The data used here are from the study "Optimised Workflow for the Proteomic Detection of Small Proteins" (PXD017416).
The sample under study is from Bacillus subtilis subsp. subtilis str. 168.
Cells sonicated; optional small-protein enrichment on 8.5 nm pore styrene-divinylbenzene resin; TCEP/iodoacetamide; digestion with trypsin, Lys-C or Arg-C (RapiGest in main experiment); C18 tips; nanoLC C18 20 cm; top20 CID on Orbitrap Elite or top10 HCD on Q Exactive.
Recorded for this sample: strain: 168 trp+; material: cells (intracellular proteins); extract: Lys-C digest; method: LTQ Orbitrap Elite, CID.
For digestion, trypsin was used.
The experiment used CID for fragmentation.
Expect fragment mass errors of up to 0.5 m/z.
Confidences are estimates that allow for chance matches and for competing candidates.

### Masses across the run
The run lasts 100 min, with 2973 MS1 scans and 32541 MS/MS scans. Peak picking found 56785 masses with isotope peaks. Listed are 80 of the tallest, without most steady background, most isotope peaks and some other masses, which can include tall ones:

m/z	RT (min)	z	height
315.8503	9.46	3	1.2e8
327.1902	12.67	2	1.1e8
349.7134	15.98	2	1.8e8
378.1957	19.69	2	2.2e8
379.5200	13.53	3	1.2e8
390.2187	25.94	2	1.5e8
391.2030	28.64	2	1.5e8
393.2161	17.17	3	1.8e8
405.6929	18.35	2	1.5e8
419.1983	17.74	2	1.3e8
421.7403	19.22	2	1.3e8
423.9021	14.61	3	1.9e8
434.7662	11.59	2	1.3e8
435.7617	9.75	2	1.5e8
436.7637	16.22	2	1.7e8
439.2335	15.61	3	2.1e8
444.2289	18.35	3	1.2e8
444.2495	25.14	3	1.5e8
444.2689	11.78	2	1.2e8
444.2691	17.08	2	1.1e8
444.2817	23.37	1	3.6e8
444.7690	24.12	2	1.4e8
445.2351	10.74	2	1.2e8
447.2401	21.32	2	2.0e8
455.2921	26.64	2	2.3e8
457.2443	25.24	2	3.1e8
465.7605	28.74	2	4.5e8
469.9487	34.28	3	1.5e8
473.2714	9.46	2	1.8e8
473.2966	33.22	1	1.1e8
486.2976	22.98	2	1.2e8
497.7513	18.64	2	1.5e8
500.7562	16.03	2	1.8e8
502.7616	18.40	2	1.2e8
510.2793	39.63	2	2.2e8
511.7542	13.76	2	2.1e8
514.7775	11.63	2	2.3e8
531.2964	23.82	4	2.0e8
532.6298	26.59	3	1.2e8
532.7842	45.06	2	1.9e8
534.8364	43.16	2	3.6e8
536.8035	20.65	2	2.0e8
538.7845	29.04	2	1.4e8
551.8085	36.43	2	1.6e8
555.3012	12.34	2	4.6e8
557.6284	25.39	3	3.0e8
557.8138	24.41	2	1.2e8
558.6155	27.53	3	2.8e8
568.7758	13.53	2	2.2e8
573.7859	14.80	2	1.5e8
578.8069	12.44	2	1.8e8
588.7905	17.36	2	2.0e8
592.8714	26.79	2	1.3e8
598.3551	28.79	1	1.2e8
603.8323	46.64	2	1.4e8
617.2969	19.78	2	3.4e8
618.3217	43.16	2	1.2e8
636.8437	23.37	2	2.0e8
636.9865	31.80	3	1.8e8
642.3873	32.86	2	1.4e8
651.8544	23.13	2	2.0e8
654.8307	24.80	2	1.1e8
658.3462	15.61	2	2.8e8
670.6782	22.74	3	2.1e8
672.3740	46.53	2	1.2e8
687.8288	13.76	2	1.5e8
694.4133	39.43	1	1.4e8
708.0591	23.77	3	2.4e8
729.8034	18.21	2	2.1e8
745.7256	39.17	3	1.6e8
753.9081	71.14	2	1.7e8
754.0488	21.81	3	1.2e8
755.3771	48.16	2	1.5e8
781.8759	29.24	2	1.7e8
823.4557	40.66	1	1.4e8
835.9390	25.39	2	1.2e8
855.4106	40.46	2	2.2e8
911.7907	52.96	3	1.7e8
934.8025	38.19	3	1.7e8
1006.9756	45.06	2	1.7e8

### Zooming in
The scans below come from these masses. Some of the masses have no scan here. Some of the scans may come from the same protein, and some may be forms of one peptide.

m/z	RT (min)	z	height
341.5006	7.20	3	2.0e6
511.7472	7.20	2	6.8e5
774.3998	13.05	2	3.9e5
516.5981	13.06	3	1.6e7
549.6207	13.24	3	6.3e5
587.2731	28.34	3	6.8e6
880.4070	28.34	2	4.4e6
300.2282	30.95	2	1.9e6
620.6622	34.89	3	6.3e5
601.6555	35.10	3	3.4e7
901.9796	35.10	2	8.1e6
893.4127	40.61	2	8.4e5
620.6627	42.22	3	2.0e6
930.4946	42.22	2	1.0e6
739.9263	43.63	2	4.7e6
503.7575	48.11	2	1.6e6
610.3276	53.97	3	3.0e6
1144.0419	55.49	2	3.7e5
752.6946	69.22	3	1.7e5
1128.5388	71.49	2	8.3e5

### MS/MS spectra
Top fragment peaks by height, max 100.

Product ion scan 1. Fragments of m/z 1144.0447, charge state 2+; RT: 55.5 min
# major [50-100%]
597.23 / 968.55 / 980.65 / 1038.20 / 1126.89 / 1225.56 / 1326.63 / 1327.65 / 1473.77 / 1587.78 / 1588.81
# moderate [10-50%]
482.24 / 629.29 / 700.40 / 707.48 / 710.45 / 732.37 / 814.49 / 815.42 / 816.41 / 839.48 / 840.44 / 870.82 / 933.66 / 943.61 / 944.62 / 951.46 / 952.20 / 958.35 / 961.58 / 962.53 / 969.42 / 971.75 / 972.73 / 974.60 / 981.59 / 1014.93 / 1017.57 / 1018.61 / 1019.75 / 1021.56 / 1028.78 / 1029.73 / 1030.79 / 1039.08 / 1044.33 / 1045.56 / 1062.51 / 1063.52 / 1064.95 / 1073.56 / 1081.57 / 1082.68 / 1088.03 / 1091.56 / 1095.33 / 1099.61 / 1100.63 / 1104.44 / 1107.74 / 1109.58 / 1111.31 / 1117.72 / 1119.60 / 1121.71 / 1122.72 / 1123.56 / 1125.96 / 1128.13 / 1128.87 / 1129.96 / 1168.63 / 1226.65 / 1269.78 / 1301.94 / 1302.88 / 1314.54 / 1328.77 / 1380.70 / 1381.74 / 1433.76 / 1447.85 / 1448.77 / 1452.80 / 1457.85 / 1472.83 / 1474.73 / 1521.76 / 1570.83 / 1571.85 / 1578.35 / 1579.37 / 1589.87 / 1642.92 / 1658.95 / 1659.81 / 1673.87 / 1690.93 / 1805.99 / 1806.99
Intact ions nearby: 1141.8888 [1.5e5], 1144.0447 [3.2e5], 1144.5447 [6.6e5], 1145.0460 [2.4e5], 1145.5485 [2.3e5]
Peptide call: VIDGPFANFTGSIEEIDYD[Carbamidomethyl]K
Certainty: low, 45%
Not ruled out: VIDGPFANFTGSIEEID[Carbamidomethyl]YDK (very low, 25%)
Localization is not certain.
Fragment matches for the first candidate:
597.23 → y4
710.45 → y5
839.48 → y6
968.55 → y7
1081.57 → y8
1168.63 → y9
1225.56 → y10
1326.63 → y11
1473.77 → y12
1587.78 → y13
1658.95 → y14
952.20 → y16^2
980.65 → y17^2
1038.20 → y18^2
629.29 → b6
700.40 → b7
814.49 → b8
961.58 → b9
1119.60 → b11
1690.93 → b16
951.46 → y7-NH3
943.61 → b9-H2O
1045.56 → b10-NH3
1673.87 → b16-NH3
933.66 → a9
482.24 → y3 or b5
1805.99 → b17 or y15
840.44 → y6 13C
962.53 → b9 13C
969.42 → y7 13C
1082.68 → y8 13C
1226.65 → y10 13C
1327.65 → y11 13C
1474.73 → y12 13C
1588.81 → y13 13C
1659.81 → y14 13C

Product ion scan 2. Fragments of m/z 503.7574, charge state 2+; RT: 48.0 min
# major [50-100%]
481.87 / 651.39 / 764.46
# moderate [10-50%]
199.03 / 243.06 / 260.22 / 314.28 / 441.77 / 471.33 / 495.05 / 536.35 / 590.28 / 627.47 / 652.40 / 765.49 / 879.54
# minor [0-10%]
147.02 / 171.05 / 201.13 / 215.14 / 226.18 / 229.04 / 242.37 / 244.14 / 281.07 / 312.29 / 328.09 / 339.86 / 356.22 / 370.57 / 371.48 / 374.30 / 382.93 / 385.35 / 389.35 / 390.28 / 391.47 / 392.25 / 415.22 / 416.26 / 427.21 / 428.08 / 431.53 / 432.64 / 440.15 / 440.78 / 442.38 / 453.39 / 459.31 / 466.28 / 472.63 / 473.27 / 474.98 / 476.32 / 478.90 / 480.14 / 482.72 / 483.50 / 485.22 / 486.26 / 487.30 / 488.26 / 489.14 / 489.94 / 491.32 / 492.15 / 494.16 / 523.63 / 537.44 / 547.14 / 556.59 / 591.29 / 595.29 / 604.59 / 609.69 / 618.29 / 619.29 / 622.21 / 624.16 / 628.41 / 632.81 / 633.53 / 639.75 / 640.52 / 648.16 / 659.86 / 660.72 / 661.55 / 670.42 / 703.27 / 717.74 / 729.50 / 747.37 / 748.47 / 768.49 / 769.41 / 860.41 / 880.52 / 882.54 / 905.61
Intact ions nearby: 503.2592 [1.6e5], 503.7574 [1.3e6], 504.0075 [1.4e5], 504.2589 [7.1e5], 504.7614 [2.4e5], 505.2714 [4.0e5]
Peptide call: [Delta:H(2)C(2)]-TDIDFELK
Certainty: fairly high, 85%
Fragment matches:
260.22 → y2
389.35 → y3
536.35 → y4
651.39 → y5
764.46 → y6
879.54 → y7
440.15 → y7^2
243.06 → b2
356.22 → b3
471.33 → b4
618.29 → b5
747.37 → b6
860.41 → b7
215.14 → a2
590.28 → a5
495.05 → precursor-H2O^2
537.44 → y4 13C
652.40 → y5 13C
748.47 → b6 13C
765.49 → y6 13C
880.52 → y7 13C

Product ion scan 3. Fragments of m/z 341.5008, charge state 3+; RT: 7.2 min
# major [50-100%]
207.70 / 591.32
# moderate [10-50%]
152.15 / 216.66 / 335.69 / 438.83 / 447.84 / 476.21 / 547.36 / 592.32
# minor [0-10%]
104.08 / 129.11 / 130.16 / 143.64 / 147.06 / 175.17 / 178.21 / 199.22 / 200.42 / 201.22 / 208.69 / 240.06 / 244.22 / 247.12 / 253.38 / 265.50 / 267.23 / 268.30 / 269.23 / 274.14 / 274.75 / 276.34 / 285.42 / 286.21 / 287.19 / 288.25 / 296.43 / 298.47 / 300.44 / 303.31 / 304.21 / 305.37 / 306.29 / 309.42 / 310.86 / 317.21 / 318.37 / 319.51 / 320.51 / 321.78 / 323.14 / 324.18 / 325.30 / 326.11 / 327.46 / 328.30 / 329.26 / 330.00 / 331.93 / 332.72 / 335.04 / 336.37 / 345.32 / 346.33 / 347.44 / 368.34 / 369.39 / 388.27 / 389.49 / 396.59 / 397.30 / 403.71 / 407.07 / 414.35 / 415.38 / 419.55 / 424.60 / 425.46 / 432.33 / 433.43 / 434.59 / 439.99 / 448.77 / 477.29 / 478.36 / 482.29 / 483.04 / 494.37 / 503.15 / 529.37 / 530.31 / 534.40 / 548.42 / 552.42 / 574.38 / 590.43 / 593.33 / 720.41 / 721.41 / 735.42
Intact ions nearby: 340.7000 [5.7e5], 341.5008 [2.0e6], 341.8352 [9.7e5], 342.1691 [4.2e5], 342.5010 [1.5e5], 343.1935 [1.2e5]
Peptide call: RMGMDERK
Certainty: high, 99%
Fragment matches:
303.31 → y2
152.15 → y2^2
432.33 → y3
216.66 → y3^2
547.36 → y4
274.14 → y4^2
288.25 → b2
345.32 → b3
476.21 → b4
591.32 → b5
720.41 → b6
438.83 → b7^2
130.16 → y1-NH3
286.21 → y2-NH3
414.35 → y3-H2O
317.21 → a3
335.69 → precursor-H2O^3
104.08 → immonium M
433.43 → y3 13C
477.29 → b4 13C
548.42 → y4 13C
592.32 → b5 13C
721.41 → b6 13C

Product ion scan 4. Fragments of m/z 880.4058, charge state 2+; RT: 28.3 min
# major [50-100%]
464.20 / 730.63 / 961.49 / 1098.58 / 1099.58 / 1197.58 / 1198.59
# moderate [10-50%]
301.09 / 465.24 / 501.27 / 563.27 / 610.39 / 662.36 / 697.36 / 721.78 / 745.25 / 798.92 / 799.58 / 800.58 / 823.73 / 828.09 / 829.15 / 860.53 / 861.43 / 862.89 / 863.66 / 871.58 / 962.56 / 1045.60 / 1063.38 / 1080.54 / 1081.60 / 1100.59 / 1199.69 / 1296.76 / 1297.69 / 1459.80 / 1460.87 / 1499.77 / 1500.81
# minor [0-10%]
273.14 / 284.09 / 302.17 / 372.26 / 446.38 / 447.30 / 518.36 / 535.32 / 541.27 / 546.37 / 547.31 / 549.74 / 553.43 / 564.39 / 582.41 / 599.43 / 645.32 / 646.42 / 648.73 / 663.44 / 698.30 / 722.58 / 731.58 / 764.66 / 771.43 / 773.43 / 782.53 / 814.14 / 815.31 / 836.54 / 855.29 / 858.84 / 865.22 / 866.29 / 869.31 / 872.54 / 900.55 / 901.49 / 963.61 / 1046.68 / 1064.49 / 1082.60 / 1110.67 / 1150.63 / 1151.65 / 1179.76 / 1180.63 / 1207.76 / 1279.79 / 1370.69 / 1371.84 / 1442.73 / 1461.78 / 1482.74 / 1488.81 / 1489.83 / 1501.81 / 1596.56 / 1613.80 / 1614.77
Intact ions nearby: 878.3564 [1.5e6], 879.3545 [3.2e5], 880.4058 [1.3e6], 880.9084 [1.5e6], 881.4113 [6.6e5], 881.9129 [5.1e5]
Peptide call: NWYVVHTYSGYENK
Certainty: high, 99%
Fragment matches:
553.43 → y4
610.39 → y5
697.36 → y6
860.53 → y7
961.49 → y8
1098.58 → y9
549.74 → y9^2
1197.58 → y10
599.43 → y10^2
1296.76 → y11
1459.80 → y12
730.63 → y12^2
823.73 → y13^2
301.09 → b2
464.20 → b3
563.27 → b4
662.36 → b5
799.58 → b6
900.55 → b7
1150.63 → b9
1207.76 → b10
1370.69 → b11
1499.77 → b12
1613.80 → b13
372.26 → y3-H2O
1080.54 → y9-H2O
1180.63 → y10-NH3
1279.79 → y11-NH3
1442.73 → y12-NH3
284.09 → b2-NH3
446.38 → b3-H2O
447.30 → b3-NH3
546.37 → b4-NH3
645.32 → b5-NH3
782.53 → b6-NH3
1045.60 → b8-H2O
1482.74 → b12-NH3
273.14 → a2
771.43 → a6
871.58 → precursor-H2O^2
465.24 → b3 13C
564.39 → b4 13C
663.44 → b5 13C
698.30 → y6 13C
800.58 → b6 13C
861.43 → y7 13C
962.56 → y8 13C
1046.68 → b8-H2O 13C
1081.60 → y9-H2O 13C
1099.58 → y9 13C
1151.65 → b9 13C
1198.59 → y10 13C
1297.69 → y11 13C
1371.84 → b11 13C
1460.87 → y12 13C
1500.81 → b12 13C
1614.77 → b13 13C

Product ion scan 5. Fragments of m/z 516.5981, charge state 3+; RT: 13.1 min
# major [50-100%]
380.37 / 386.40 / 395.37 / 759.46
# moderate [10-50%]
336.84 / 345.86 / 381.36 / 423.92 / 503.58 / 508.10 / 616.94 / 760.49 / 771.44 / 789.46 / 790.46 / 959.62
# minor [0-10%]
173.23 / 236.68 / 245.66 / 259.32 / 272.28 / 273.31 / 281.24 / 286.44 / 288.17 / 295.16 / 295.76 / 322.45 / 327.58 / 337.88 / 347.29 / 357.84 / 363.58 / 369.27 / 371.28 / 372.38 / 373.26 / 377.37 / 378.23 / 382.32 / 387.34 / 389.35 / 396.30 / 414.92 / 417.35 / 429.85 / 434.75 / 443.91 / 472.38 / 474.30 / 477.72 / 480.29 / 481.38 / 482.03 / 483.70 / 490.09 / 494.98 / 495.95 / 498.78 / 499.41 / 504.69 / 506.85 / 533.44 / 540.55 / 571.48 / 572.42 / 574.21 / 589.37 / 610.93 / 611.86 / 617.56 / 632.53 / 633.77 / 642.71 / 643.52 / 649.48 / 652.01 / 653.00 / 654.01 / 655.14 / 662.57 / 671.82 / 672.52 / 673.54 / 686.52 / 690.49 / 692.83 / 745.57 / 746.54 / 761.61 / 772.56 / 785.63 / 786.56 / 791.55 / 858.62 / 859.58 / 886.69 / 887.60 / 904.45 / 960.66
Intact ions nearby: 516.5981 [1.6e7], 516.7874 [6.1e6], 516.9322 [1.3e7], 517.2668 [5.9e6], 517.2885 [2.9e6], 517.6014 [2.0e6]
Peptide call: HNHTVTVPEGETVK
Certainty: high, 99%
Fragment matches:
347.29 → y3
533.44 → y5
759.46 → y7
380.37 → y7^2
858.62 → y8
429.85 → y8^2
959.62 → y9
589.37 → b5
295.16 → b5^2
690.49 → b6
345.86 → b6^2
789.46 → b7
395.37 → b7^2
508.10 → b9^2
672.52 → b6-H2O
771.44 → b7-H2O
386.40 → b7-H2O^2
673.54 → b6-H2O 13C
760.49 → y7 13C
772.56 → b7-H2O 13C
790.46 → b7 13C
960.66 → y9 13C

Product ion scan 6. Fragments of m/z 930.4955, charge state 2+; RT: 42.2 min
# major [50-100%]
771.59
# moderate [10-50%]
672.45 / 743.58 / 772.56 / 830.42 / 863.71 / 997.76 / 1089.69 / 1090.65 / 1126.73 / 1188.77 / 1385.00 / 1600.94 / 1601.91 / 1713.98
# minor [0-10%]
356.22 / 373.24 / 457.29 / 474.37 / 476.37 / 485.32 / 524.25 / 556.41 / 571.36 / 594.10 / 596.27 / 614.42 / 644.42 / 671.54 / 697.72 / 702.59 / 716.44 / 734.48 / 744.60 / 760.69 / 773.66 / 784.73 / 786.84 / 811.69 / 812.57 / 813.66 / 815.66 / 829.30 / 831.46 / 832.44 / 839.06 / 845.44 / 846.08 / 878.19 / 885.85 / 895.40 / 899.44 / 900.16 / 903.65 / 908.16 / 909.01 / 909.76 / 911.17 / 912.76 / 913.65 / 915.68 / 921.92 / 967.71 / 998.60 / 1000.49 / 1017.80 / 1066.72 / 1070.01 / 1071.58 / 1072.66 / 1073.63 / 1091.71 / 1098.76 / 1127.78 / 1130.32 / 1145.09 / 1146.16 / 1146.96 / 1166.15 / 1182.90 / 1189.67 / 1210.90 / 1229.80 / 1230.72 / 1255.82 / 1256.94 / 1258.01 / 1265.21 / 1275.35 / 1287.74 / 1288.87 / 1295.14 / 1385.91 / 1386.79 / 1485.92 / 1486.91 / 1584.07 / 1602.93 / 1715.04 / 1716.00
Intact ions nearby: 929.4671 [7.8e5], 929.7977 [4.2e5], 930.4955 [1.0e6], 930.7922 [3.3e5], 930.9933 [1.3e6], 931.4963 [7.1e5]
Peptide call: [Carbamidomethyl]-IFRVVVPEEEETDIK
Certainty: medium, 75%
Fragment matches:
476.37 → y4
734.48 → y6
863.71 → y7
1089.69 → y9
1188.77 → y10
1287.74 → y11
474.37 → b3
672.45 → b5
771.59 → b6
997.76 → b8
1126.73 → b9
1255.82 → b10
1385.00 → b11
1485.92 → b12
1600.94 → b13
1713.98 → b14
716.44 → y6-H2O
1071.58 → y9-H2O
556.41 → b4-NH3
1098.76 → a9
743.58 → a6 or b12^2
921.92 → precursor-H2O^2
772.56 → b6 13C
998.60 → b8 13C
1090.65 → y9 13C
1127.78 → b9 13C
1189.67 → y10 13C
1256.94 → b10 13C
1288.87 → y11 13C
1385.91 → b11 13C
1486.91 → b12 13C
1601.91 → b13 13C
1715.04 → b14 13C

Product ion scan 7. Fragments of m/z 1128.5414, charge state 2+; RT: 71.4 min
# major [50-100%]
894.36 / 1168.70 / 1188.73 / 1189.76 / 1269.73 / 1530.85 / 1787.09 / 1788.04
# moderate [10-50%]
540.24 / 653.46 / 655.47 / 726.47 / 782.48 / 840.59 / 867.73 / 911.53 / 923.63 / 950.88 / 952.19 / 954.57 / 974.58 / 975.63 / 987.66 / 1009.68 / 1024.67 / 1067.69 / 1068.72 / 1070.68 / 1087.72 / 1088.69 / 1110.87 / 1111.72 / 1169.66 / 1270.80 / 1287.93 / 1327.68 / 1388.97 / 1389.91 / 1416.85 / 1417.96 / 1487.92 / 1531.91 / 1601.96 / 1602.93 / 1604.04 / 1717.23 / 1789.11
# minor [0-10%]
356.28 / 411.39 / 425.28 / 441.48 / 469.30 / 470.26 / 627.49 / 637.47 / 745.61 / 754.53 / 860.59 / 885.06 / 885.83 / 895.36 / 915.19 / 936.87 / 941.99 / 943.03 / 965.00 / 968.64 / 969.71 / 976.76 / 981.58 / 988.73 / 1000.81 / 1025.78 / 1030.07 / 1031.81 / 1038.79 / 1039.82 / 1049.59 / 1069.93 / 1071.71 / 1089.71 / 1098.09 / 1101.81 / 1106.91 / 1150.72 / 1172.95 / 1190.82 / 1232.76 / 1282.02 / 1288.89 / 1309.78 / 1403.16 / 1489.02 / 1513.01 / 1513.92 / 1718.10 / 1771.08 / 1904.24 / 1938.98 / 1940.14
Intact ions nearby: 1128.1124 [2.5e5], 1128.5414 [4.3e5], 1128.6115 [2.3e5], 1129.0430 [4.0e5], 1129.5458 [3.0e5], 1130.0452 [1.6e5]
Peptide call: [Delta:H(2)C(2)]-VIDGPFANFTGSIEEIDYDK
Certainty: fairly high, 85%
Fragment matches:
425.28 → y3
540.24 → y4
653.46 → y5
782.48 → y6
911.53 → y7
1024.67 → y8
1111.72 → y9
1168.70 → y10
1269.73 → y11
1416.85 → y12
1530.85 → y13
1601.96 → y14
923.63 → y16^2
952.19 → y17^2
1009.68 → y18^2
411.39 → b4
655.47 → b6
726.47 → b7
840.59 → b8
987.66 → b9
1088.69 → b10
1232.76 → b12
1604.04 → b15
1150.72 → y10-H2O
943.03 → y17-H2O^2
1000.81 → y18-H2O^2
637.47 → b6-H2O
1070.68 → b10-H2O
627.49 → a6
988.73 → b9 13C
1025.78 → y8 13C
1071.71 → b10-H2O 13C
1089.71 → b10 13C
1169.66 → y10 13C
1270.80 → y11 13C
1417.96 → y12 13C
1531.91 → y13 13C
1602.93 → y14 13C

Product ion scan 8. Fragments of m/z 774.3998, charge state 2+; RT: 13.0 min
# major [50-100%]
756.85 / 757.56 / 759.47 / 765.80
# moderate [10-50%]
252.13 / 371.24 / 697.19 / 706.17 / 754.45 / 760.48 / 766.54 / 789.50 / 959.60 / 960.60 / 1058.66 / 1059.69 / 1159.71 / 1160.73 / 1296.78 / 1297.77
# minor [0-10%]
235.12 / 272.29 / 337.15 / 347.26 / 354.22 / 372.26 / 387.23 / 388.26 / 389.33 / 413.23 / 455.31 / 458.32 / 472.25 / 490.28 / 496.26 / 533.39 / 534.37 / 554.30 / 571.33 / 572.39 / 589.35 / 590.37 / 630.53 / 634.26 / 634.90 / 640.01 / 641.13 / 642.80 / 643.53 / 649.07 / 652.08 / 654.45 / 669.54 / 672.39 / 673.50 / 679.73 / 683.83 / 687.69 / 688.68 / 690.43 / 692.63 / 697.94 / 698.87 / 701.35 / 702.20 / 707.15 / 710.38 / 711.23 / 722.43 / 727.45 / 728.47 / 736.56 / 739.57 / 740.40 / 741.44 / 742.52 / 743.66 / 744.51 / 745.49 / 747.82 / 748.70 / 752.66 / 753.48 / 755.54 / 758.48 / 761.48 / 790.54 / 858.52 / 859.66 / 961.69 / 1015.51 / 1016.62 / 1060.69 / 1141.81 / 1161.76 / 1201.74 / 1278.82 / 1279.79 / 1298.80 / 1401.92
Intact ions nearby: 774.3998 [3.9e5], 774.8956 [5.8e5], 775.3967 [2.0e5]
The same neutral mass as scan 5, at another charge and at about the same time. The peaks in common include that scan's b5, b6, b7, y3, y5, y7, y8 and y9.
Peptide call: HNHTVTVPEGETVK
Certainty: fairly high, 90%
Fragment matches:
347.26 → y3
533.39 → y5
759.47 → y7
858.52 → y8
959.60 → y9
1058.66 → y10
1159.71 → y11
1296.78 → y12
706.17 → y13^2
252.13 → b2
490.28 → b4
589.35 → b5
690.43 → b6
789.50 → b7
1015.51 → b9
1201.74 → b11
458.32 → y4-H2O
741.44 → y7-H2O
1278.82 → y12-H2O
1279.79 → y12-NH3
640.01 → y12-H2O^2
235.12 → b2-NH3
371.24 → b3-H2O
472.25 → b4-H2O
571.33 → b5-H2O
672.39 → b6-H2O
765.80 → precursor-H2O^2
534.37 → y5 13C
590.37 → b5 13C
760.48 → y7 13C
790.54 → b7 13C
859.66 → y8 13C
960.60 → y9 13C
1016.62 → b9 13C
1059.69 → y10 13C
1160.73 → y11 13C
1297.77 → y12 13C

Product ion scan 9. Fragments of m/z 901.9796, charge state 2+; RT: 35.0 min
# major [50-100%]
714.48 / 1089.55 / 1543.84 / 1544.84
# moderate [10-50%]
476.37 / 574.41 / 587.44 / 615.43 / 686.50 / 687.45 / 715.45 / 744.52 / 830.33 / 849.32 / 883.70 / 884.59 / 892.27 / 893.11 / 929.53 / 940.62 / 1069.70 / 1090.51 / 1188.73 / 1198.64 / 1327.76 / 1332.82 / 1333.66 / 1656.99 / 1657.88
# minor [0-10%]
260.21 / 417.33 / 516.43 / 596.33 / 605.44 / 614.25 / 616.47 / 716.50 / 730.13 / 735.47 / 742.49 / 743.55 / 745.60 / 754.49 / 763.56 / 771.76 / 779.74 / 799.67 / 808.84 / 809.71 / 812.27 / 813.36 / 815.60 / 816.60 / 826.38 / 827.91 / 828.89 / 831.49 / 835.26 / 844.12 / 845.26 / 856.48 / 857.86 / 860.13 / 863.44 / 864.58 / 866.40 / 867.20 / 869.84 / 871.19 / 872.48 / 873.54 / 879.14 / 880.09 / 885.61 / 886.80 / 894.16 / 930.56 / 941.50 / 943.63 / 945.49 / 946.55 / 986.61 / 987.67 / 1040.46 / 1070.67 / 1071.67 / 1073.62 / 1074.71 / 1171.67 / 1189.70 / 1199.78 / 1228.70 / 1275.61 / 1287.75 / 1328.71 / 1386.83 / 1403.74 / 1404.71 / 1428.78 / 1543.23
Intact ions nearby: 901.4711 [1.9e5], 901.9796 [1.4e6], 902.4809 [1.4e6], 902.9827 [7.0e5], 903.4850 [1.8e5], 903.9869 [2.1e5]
Peptide call: IFRVVVPEEEETDIK
Certainty: high, 99%
Fragment matches:
260.21 → y2
476.37 → y4
605.44 → y5
863.44 → y7
1089.55 → y9
1188.73 → y10
1287.75 → y11
1386.83 → y12
417.33 → b3
516.43 → b4
615.43 → b5
714.48 → b6
940.62 → b8
1069.70 → b9
1198.64 → b10
1327.76 → b11
1428.78 → b12
1543.84 → b13
1656.99 → b14
1171.67 → y10-NH3
587.44 → a5
686.50 → a6
616.47 → b5 13C
715.45 → b6 13C
941.50 → b8 13C
1070.67 → b9 13C
1090.51 → y9 13C
1189.70 → y10 13C
1199.78 → b10 13C
1328.71 → b11 13C
1544.84 → b13 13C
1657.88 → b14 13C

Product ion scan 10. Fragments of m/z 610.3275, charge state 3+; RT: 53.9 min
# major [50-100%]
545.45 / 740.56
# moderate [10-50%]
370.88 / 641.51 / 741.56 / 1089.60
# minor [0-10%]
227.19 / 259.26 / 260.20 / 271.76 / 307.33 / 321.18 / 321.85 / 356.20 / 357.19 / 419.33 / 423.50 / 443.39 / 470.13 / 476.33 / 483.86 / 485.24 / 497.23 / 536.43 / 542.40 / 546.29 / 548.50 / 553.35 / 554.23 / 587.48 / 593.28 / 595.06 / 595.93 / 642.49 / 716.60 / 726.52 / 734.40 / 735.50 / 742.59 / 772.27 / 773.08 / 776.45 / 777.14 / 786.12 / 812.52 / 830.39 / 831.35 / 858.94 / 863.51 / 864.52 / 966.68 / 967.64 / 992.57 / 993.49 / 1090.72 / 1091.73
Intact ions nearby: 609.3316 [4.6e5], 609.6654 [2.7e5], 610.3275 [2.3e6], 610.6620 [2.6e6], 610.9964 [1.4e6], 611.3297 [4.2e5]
Compared with scan 9, the neutral mass is about 26.02 Da heavier. The peaks in common include that scan's y2, y7 and y9. Moved by the same mass: that scan's b4 to 542.40, b5 to 641.51, b6 to 740.56, b8 to 966.68.
Peptide call: [Delta:H(2)C(2)]-IFRVVVPEEEETDIK
Certainty: medium, 80%
Fragment matches:
260.20 → y2
734.40 → y6
863.51 → y7
992.57 → y8
1089.60 → y9
545.45 → y9^2
595.06 → y10^2
772.27 → y13^2
542.40 → b4
641.51 → b5
740.56 → b6
370.88 → b6^2
966.68 → b8
483.86 → b8^2
548.50 → b9^2
536.43 → y9-H2O^2
642.49 → b5 13C
735.50 → y6 13C
741.56 → b6 13C
864.52 → y7 13C
967.64 → b8 13C
993.49 → y8 13C
1090.72 → y9 13C

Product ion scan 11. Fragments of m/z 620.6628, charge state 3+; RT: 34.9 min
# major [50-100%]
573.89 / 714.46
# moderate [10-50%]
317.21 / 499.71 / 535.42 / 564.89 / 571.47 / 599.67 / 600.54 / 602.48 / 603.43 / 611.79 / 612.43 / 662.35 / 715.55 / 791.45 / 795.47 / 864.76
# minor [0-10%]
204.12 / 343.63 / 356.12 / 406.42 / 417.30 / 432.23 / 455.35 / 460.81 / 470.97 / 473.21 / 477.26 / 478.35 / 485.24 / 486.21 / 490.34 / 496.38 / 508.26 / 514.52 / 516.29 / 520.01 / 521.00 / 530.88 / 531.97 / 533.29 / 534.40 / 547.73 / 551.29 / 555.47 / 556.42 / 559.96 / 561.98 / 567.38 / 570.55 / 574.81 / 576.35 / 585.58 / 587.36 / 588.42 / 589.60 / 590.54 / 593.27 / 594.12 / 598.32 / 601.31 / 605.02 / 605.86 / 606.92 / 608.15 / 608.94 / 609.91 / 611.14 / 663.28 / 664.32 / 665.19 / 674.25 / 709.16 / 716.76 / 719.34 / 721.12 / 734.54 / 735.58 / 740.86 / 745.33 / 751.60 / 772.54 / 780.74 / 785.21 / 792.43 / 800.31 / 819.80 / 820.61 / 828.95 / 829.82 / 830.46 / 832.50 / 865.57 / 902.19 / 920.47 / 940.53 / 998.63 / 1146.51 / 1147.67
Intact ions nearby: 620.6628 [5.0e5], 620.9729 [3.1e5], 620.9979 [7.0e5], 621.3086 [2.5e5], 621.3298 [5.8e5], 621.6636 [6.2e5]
Peptide call: no peptide assigned

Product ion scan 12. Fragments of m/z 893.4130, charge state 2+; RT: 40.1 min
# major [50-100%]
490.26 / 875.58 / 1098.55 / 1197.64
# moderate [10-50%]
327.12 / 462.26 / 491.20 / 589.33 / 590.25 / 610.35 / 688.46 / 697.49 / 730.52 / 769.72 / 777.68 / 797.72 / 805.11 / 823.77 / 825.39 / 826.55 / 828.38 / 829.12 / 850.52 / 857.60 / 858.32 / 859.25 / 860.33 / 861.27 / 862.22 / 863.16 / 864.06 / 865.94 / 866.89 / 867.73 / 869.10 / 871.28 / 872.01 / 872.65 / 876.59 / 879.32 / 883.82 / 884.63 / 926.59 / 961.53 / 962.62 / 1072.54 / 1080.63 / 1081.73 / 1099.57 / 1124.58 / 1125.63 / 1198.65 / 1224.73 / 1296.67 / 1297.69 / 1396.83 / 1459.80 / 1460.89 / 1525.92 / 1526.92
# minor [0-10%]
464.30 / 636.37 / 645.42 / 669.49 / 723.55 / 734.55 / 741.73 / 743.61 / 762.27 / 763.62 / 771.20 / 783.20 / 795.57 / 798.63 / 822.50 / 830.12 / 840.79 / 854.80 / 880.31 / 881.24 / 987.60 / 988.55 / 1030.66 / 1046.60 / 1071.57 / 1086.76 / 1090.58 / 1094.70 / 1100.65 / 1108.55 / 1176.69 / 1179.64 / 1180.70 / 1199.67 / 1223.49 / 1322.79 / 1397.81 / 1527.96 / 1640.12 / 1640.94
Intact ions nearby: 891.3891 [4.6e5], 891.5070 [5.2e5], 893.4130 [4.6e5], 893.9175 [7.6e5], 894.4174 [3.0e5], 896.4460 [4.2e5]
Relative to scan 4, this peptide measures about 26.01 Da heavier. Recurring here: scan 4's y6, y7, y8, y9, y10, y11, y12 and y12^2. Shifted by that mass: that scan's b2 to 327.12, b3 to 490.26, b4 to 589.33, b5 to 688.46, b6 to 825.39.
Peptide call: [Delta:H(2)C(2)]-NWYVVHTYSGYENK
Certainty: fairly high, 90%
Fragment matches:
610.35 → y5
697.49 → y6
860.33 → y7
961.53 → y8
1098.55 → y9
1197.64 → y10
1296.67 → y11
1459.80 → y12
730.52 → y12^2
327.12 → b2
490.26 → b3
589.33 → b4
688.46 → b5
825.39 → b6
926.59 → b7
1176.69 → b9
1396.83 → b11
763.62 → b12^2
1071.57 → b8-H2O
1072.54 → b8-NH3
462.26 → a3
884.63 → precursor-H2O^2
491.20 → b3 13C
590.25 → b4 13C
826.55 → b6 13C
962.62 → y8 13C
1099.57 → y9 13C
1198.65 → y10 13C
1297.69 → y11 13C
1397.81 → b11 13C
1460.89 → y12 13C

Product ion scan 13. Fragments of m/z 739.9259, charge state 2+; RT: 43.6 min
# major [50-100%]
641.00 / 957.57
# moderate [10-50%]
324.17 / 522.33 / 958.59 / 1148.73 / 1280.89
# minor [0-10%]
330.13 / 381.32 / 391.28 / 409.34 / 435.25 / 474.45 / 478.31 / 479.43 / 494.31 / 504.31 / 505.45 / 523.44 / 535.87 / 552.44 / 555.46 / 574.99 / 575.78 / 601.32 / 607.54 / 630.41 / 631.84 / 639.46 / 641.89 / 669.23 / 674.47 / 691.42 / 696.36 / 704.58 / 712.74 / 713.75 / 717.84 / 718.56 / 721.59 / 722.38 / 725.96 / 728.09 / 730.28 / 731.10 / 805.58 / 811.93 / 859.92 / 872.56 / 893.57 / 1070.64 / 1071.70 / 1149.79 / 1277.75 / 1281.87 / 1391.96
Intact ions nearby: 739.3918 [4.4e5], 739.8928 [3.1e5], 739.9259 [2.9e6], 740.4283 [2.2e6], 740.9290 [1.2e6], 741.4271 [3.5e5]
Peptide call: PTPLLPGEAETILK
Certainty: fairly high, 90%
Fragment matches:
674.47 → y6
957.57 → y9
1070.64 → y10
535.87 → y10^2
1280.89 → y12
641.00 → y12^2
691.42 → y13^2
409.34 → b4
522.33 → b5
504.31 → b5-H2O
494.31 → a5
731.10 → precursor-H2O^2
505.45 → b5-H2O 13C
523.44 → b5 13C
958.59 → y9 13C
1071.70 → y10 13C
1281.87 → y12 13C

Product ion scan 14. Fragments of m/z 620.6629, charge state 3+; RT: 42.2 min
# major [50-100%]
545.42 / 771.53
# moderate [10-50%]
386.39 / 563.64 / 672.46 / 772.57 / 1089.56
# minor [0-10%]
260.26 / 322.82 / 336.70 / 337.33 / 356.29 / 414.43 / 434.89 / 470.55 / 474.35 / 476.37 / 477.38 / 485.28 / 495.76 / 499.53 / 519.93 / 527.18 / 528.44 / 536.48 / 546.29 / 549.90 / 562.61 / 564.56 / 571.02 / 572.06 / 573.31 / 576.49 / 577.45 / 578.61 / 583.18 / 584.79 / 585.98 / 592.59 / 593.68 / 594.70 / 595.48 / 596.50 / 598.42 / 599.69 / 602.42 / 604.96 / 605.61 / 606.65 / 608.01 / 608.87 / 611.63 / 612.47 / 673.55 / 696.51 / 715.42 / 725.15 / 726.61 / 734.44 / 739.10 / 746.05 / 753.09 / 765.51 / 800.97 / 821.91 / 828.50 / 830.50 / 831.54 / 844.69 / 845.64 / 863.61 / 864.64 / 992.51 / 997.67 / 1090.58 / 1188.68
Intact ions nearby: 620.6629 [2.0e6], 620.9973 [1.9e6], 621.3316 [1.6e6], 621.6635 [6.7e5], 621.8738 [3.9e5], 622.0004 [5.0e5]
Against scan 9, this peptide measures about 57.02 Da heavier. Shared peaks include that scan's y2 and y9. Moved by the same mass: scan 9's b4 to 573.31, b5 to 672.46, b6 to 771.53, b8 to 997.67.
Peptide call: [Carbamidomethyl]-IFRVVVPEEEETDIK
Certainty: medium, 70%
Fragment matches:
260.26 → y2
734.44 → y6
992.51 → y8
1089.56 → y9
545.42 → y9^2
594.70 → y10^2
845.64 → y14^2
573.31 → b4
672.46 → b5
336.70 → b5^2
771.53 → b6
386.39 → b6^2
997.67 → b8
499.53 → b8^2
563.64 → b9^2
536.48 → y9-H2O^2
585.98 → y10-H2O^2
673.55 → b5 13C
772.57 → b6 13C
1090.58 → y9 13C

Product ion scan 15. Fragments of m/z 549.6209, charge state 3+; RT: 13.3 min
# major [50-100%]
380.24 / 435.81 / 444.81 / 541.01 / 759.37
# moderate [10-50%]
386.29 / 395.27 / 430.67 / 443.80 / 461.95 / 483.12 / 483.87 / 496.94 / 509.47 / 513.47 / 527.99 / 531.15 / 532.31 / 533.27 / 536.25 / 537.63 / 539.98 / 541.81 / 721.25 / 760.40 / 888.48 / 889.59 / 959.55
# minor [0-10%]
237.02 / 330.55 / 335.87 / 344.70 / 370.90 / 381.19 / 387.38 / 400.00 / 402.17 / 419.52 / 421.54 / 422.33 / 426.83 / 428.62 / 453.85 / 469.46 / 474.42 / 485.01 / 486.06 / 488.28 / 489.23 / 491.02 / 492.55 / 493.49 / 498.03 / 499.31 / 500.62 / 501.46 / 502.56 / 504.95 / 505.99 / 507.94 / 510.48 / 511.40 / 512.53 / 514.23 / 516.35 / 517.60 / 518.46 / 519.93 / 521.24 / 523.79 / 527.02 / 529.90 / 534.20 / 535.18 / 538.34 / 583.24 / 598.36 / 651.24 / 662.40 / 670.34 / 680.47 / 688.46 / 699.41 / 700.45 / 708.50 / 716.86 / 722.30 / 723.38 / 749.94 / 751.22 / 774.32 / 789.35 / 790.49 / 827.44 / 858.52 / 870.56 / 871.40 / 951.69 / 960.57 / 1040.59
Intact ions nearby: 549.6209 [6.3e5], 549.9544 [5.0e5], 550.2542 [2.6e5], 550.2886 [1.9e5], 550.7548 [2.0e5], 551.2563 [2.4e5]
Relative to scan 8, the neutral mass is about 99.06 Da heavier. The peaks in common include scan 8's y7, y8 and y9. Shifted by that mass: scan 8's b5 to 688.46 (b6 here), b6 to 789.35 (b7 here), b7 to 888.48 (b8 here).
Peptide call: VHNHTVTVPEGETVK
Certainty: high, 99%
Fragment matches:
662.40 → y6
759.37 → y7
380.24 → y7^2
858.52 → y8
959.55 → y9
774.32 → y14^2
237.02 → b2
488.28 → b4
688.46 → b6
789.35 → b7
395.27 → b7^2
888.48 → b8
444.81 → b8^2
386.29 → b7-H2O^2
435.81 → b8-H2O^2
760.40 → y7 13C
889.59 → b8 13C
960.57 → y9 13C

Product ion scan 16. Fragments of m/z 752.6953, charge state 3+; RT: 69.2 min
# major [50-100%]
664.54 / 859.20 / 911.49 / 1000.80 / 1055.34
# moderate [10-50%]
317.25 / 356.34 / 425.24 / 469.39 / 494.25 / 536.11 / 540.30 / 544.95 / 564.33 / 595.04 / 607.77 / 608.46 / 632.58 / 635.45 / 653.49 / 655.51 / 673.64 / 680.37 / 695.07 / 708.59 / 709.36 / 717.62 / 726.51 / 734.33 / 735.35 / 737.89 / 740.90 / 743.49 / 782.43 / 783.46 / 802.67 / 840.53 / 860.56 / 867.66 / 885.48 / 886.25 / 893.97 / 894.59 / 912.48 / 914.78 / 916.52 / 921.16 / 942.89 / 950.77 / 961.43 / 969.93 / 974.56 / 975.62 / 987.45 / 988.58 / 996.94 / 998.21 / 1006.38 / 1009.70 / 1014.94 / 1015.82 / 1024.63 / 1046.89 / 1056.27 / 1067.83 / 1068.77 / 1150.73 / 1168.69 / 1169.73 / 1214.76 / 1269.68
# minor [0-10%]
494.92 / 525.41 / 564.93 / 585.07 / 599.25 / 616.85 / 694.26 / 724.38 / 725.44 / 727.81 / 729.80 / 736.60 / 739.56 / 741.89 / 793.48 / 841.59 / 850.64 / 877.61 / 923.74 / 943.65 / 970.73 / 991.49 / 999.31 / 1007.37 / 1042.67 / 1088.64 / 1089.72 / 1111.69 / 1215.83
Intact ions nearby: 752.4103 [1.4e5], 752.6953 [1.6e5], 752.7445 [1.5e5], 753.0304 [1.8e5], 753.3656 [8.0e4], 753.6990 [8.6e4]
The same neutral mass as scan 7, at another charge, but 2 min earlier. Recurring here: scan 7's y6, y7, y8, y9, y10, y11, y16^2 and y18^2.
Peptide call: [Delta:H(2)C(2)]-VIDGPFANFTGSIEEIDYDK
Certainty: low, 55%
Fragment matches:
425.24 → y3
540.30 → y4
653.49 → y5
782.43 → y6
911.49 → y7
1024.63 → y8
1111.69 → y9
1168.69 → y10
585.07 → y10^2
1269.68 → y11
923.74 → y16^2
1009.70 → y18^2
655.51 → b6
726.51 → b7
840.53 → b8
1088.64 → b10
544.95 → b10^2
616.85 → b12^2
673.64 → b13^2
802.67 → b15^2
859.20 → b16^2
916.52 → b17^2
998.21 → b18^2
1055.34 → b19^2
664.54 → b13-H2O^2
635.45 → y11^2 or y5-H2O
783.46 → y6 13C
841.59 → b8 13C
912.48 → y7 13C
1169.73 → y10 13C

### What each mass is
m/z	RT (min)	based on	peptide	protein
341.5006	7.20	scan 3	RMGMDERK	nusG
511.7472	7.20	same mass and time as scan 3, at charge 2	RMGMDERK	nusG
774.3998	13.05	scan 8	HNHTVTVPEGETVK	rsiW
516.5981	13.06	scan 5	HNHTVTVPEGETVK	rsiW
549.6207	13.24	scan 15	VHNHTVTVPEGETVK	rsiW
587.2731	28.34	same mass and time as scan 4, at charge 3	NWYVVHTYSGYENK	nusG
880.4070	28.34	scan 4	NWYVVHTYSGYENK	nusG
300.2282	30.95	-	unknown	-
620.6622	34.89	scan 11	unknown	-
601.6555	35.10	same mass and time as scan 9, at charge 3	IFRVVVPEEEETDIK	nusG
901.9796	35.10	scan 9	IFRVVVPEEEETDIK	nusG
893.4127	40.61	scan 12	[Delta:H(2)C(2)]-NWYVVHTYSGYENK	nusG
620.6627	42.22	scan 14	[Carbamidomethyl]-IFRVVVPEEEETDIK (uncertain)	nusG, if the peptide is right
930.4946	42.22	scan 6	[Carbamidomethyl]-IFRVVVPEEEETDIK (uncertain)	nusG, if the peptide is right
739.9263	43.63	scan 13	PTPLLPGEAETILK	nusG
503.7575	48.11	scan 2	[Delta:H(2)C(2)]-TDIDFELK	nusG
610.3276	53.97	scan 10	[Delta:H(2)C(2)]-IFRVVVPEEEETDIK (uncertain)	nusG, if the peptide is right
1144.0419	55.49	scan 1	VIDGPFANFTGSIEEIDYD[Carbamidomethyl]K (only a guess)	nusG, if the peptide is right
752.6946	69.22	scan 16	[Delta:H(2)C(2)]-VIDGPFANFTGSIEEIDYDK (uncertain)	nusG, if the peptide is right
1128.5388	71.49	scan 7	[Delta:H(2)C(2)]-VIDGPFANFTGSIEEIDYDK	nusG

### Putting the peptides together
- Scans 2, 3, 4, 7, 9, 12 and 13: 6 peptides of Transcription termination/antitermination protein NusG (nusG, Q06795). These scans cover residues 4-17, 35-49, 98-127 and 132-151 of its 177 residues. Scans 1, 6, 10, 14 and 16 may belong here too.
- Scans 5, 8 and 15: 2 peptides of Anti-sigma-W factor RsiW (rsiW, Q45588). These scans cover residues 124-138 of its 208 residues.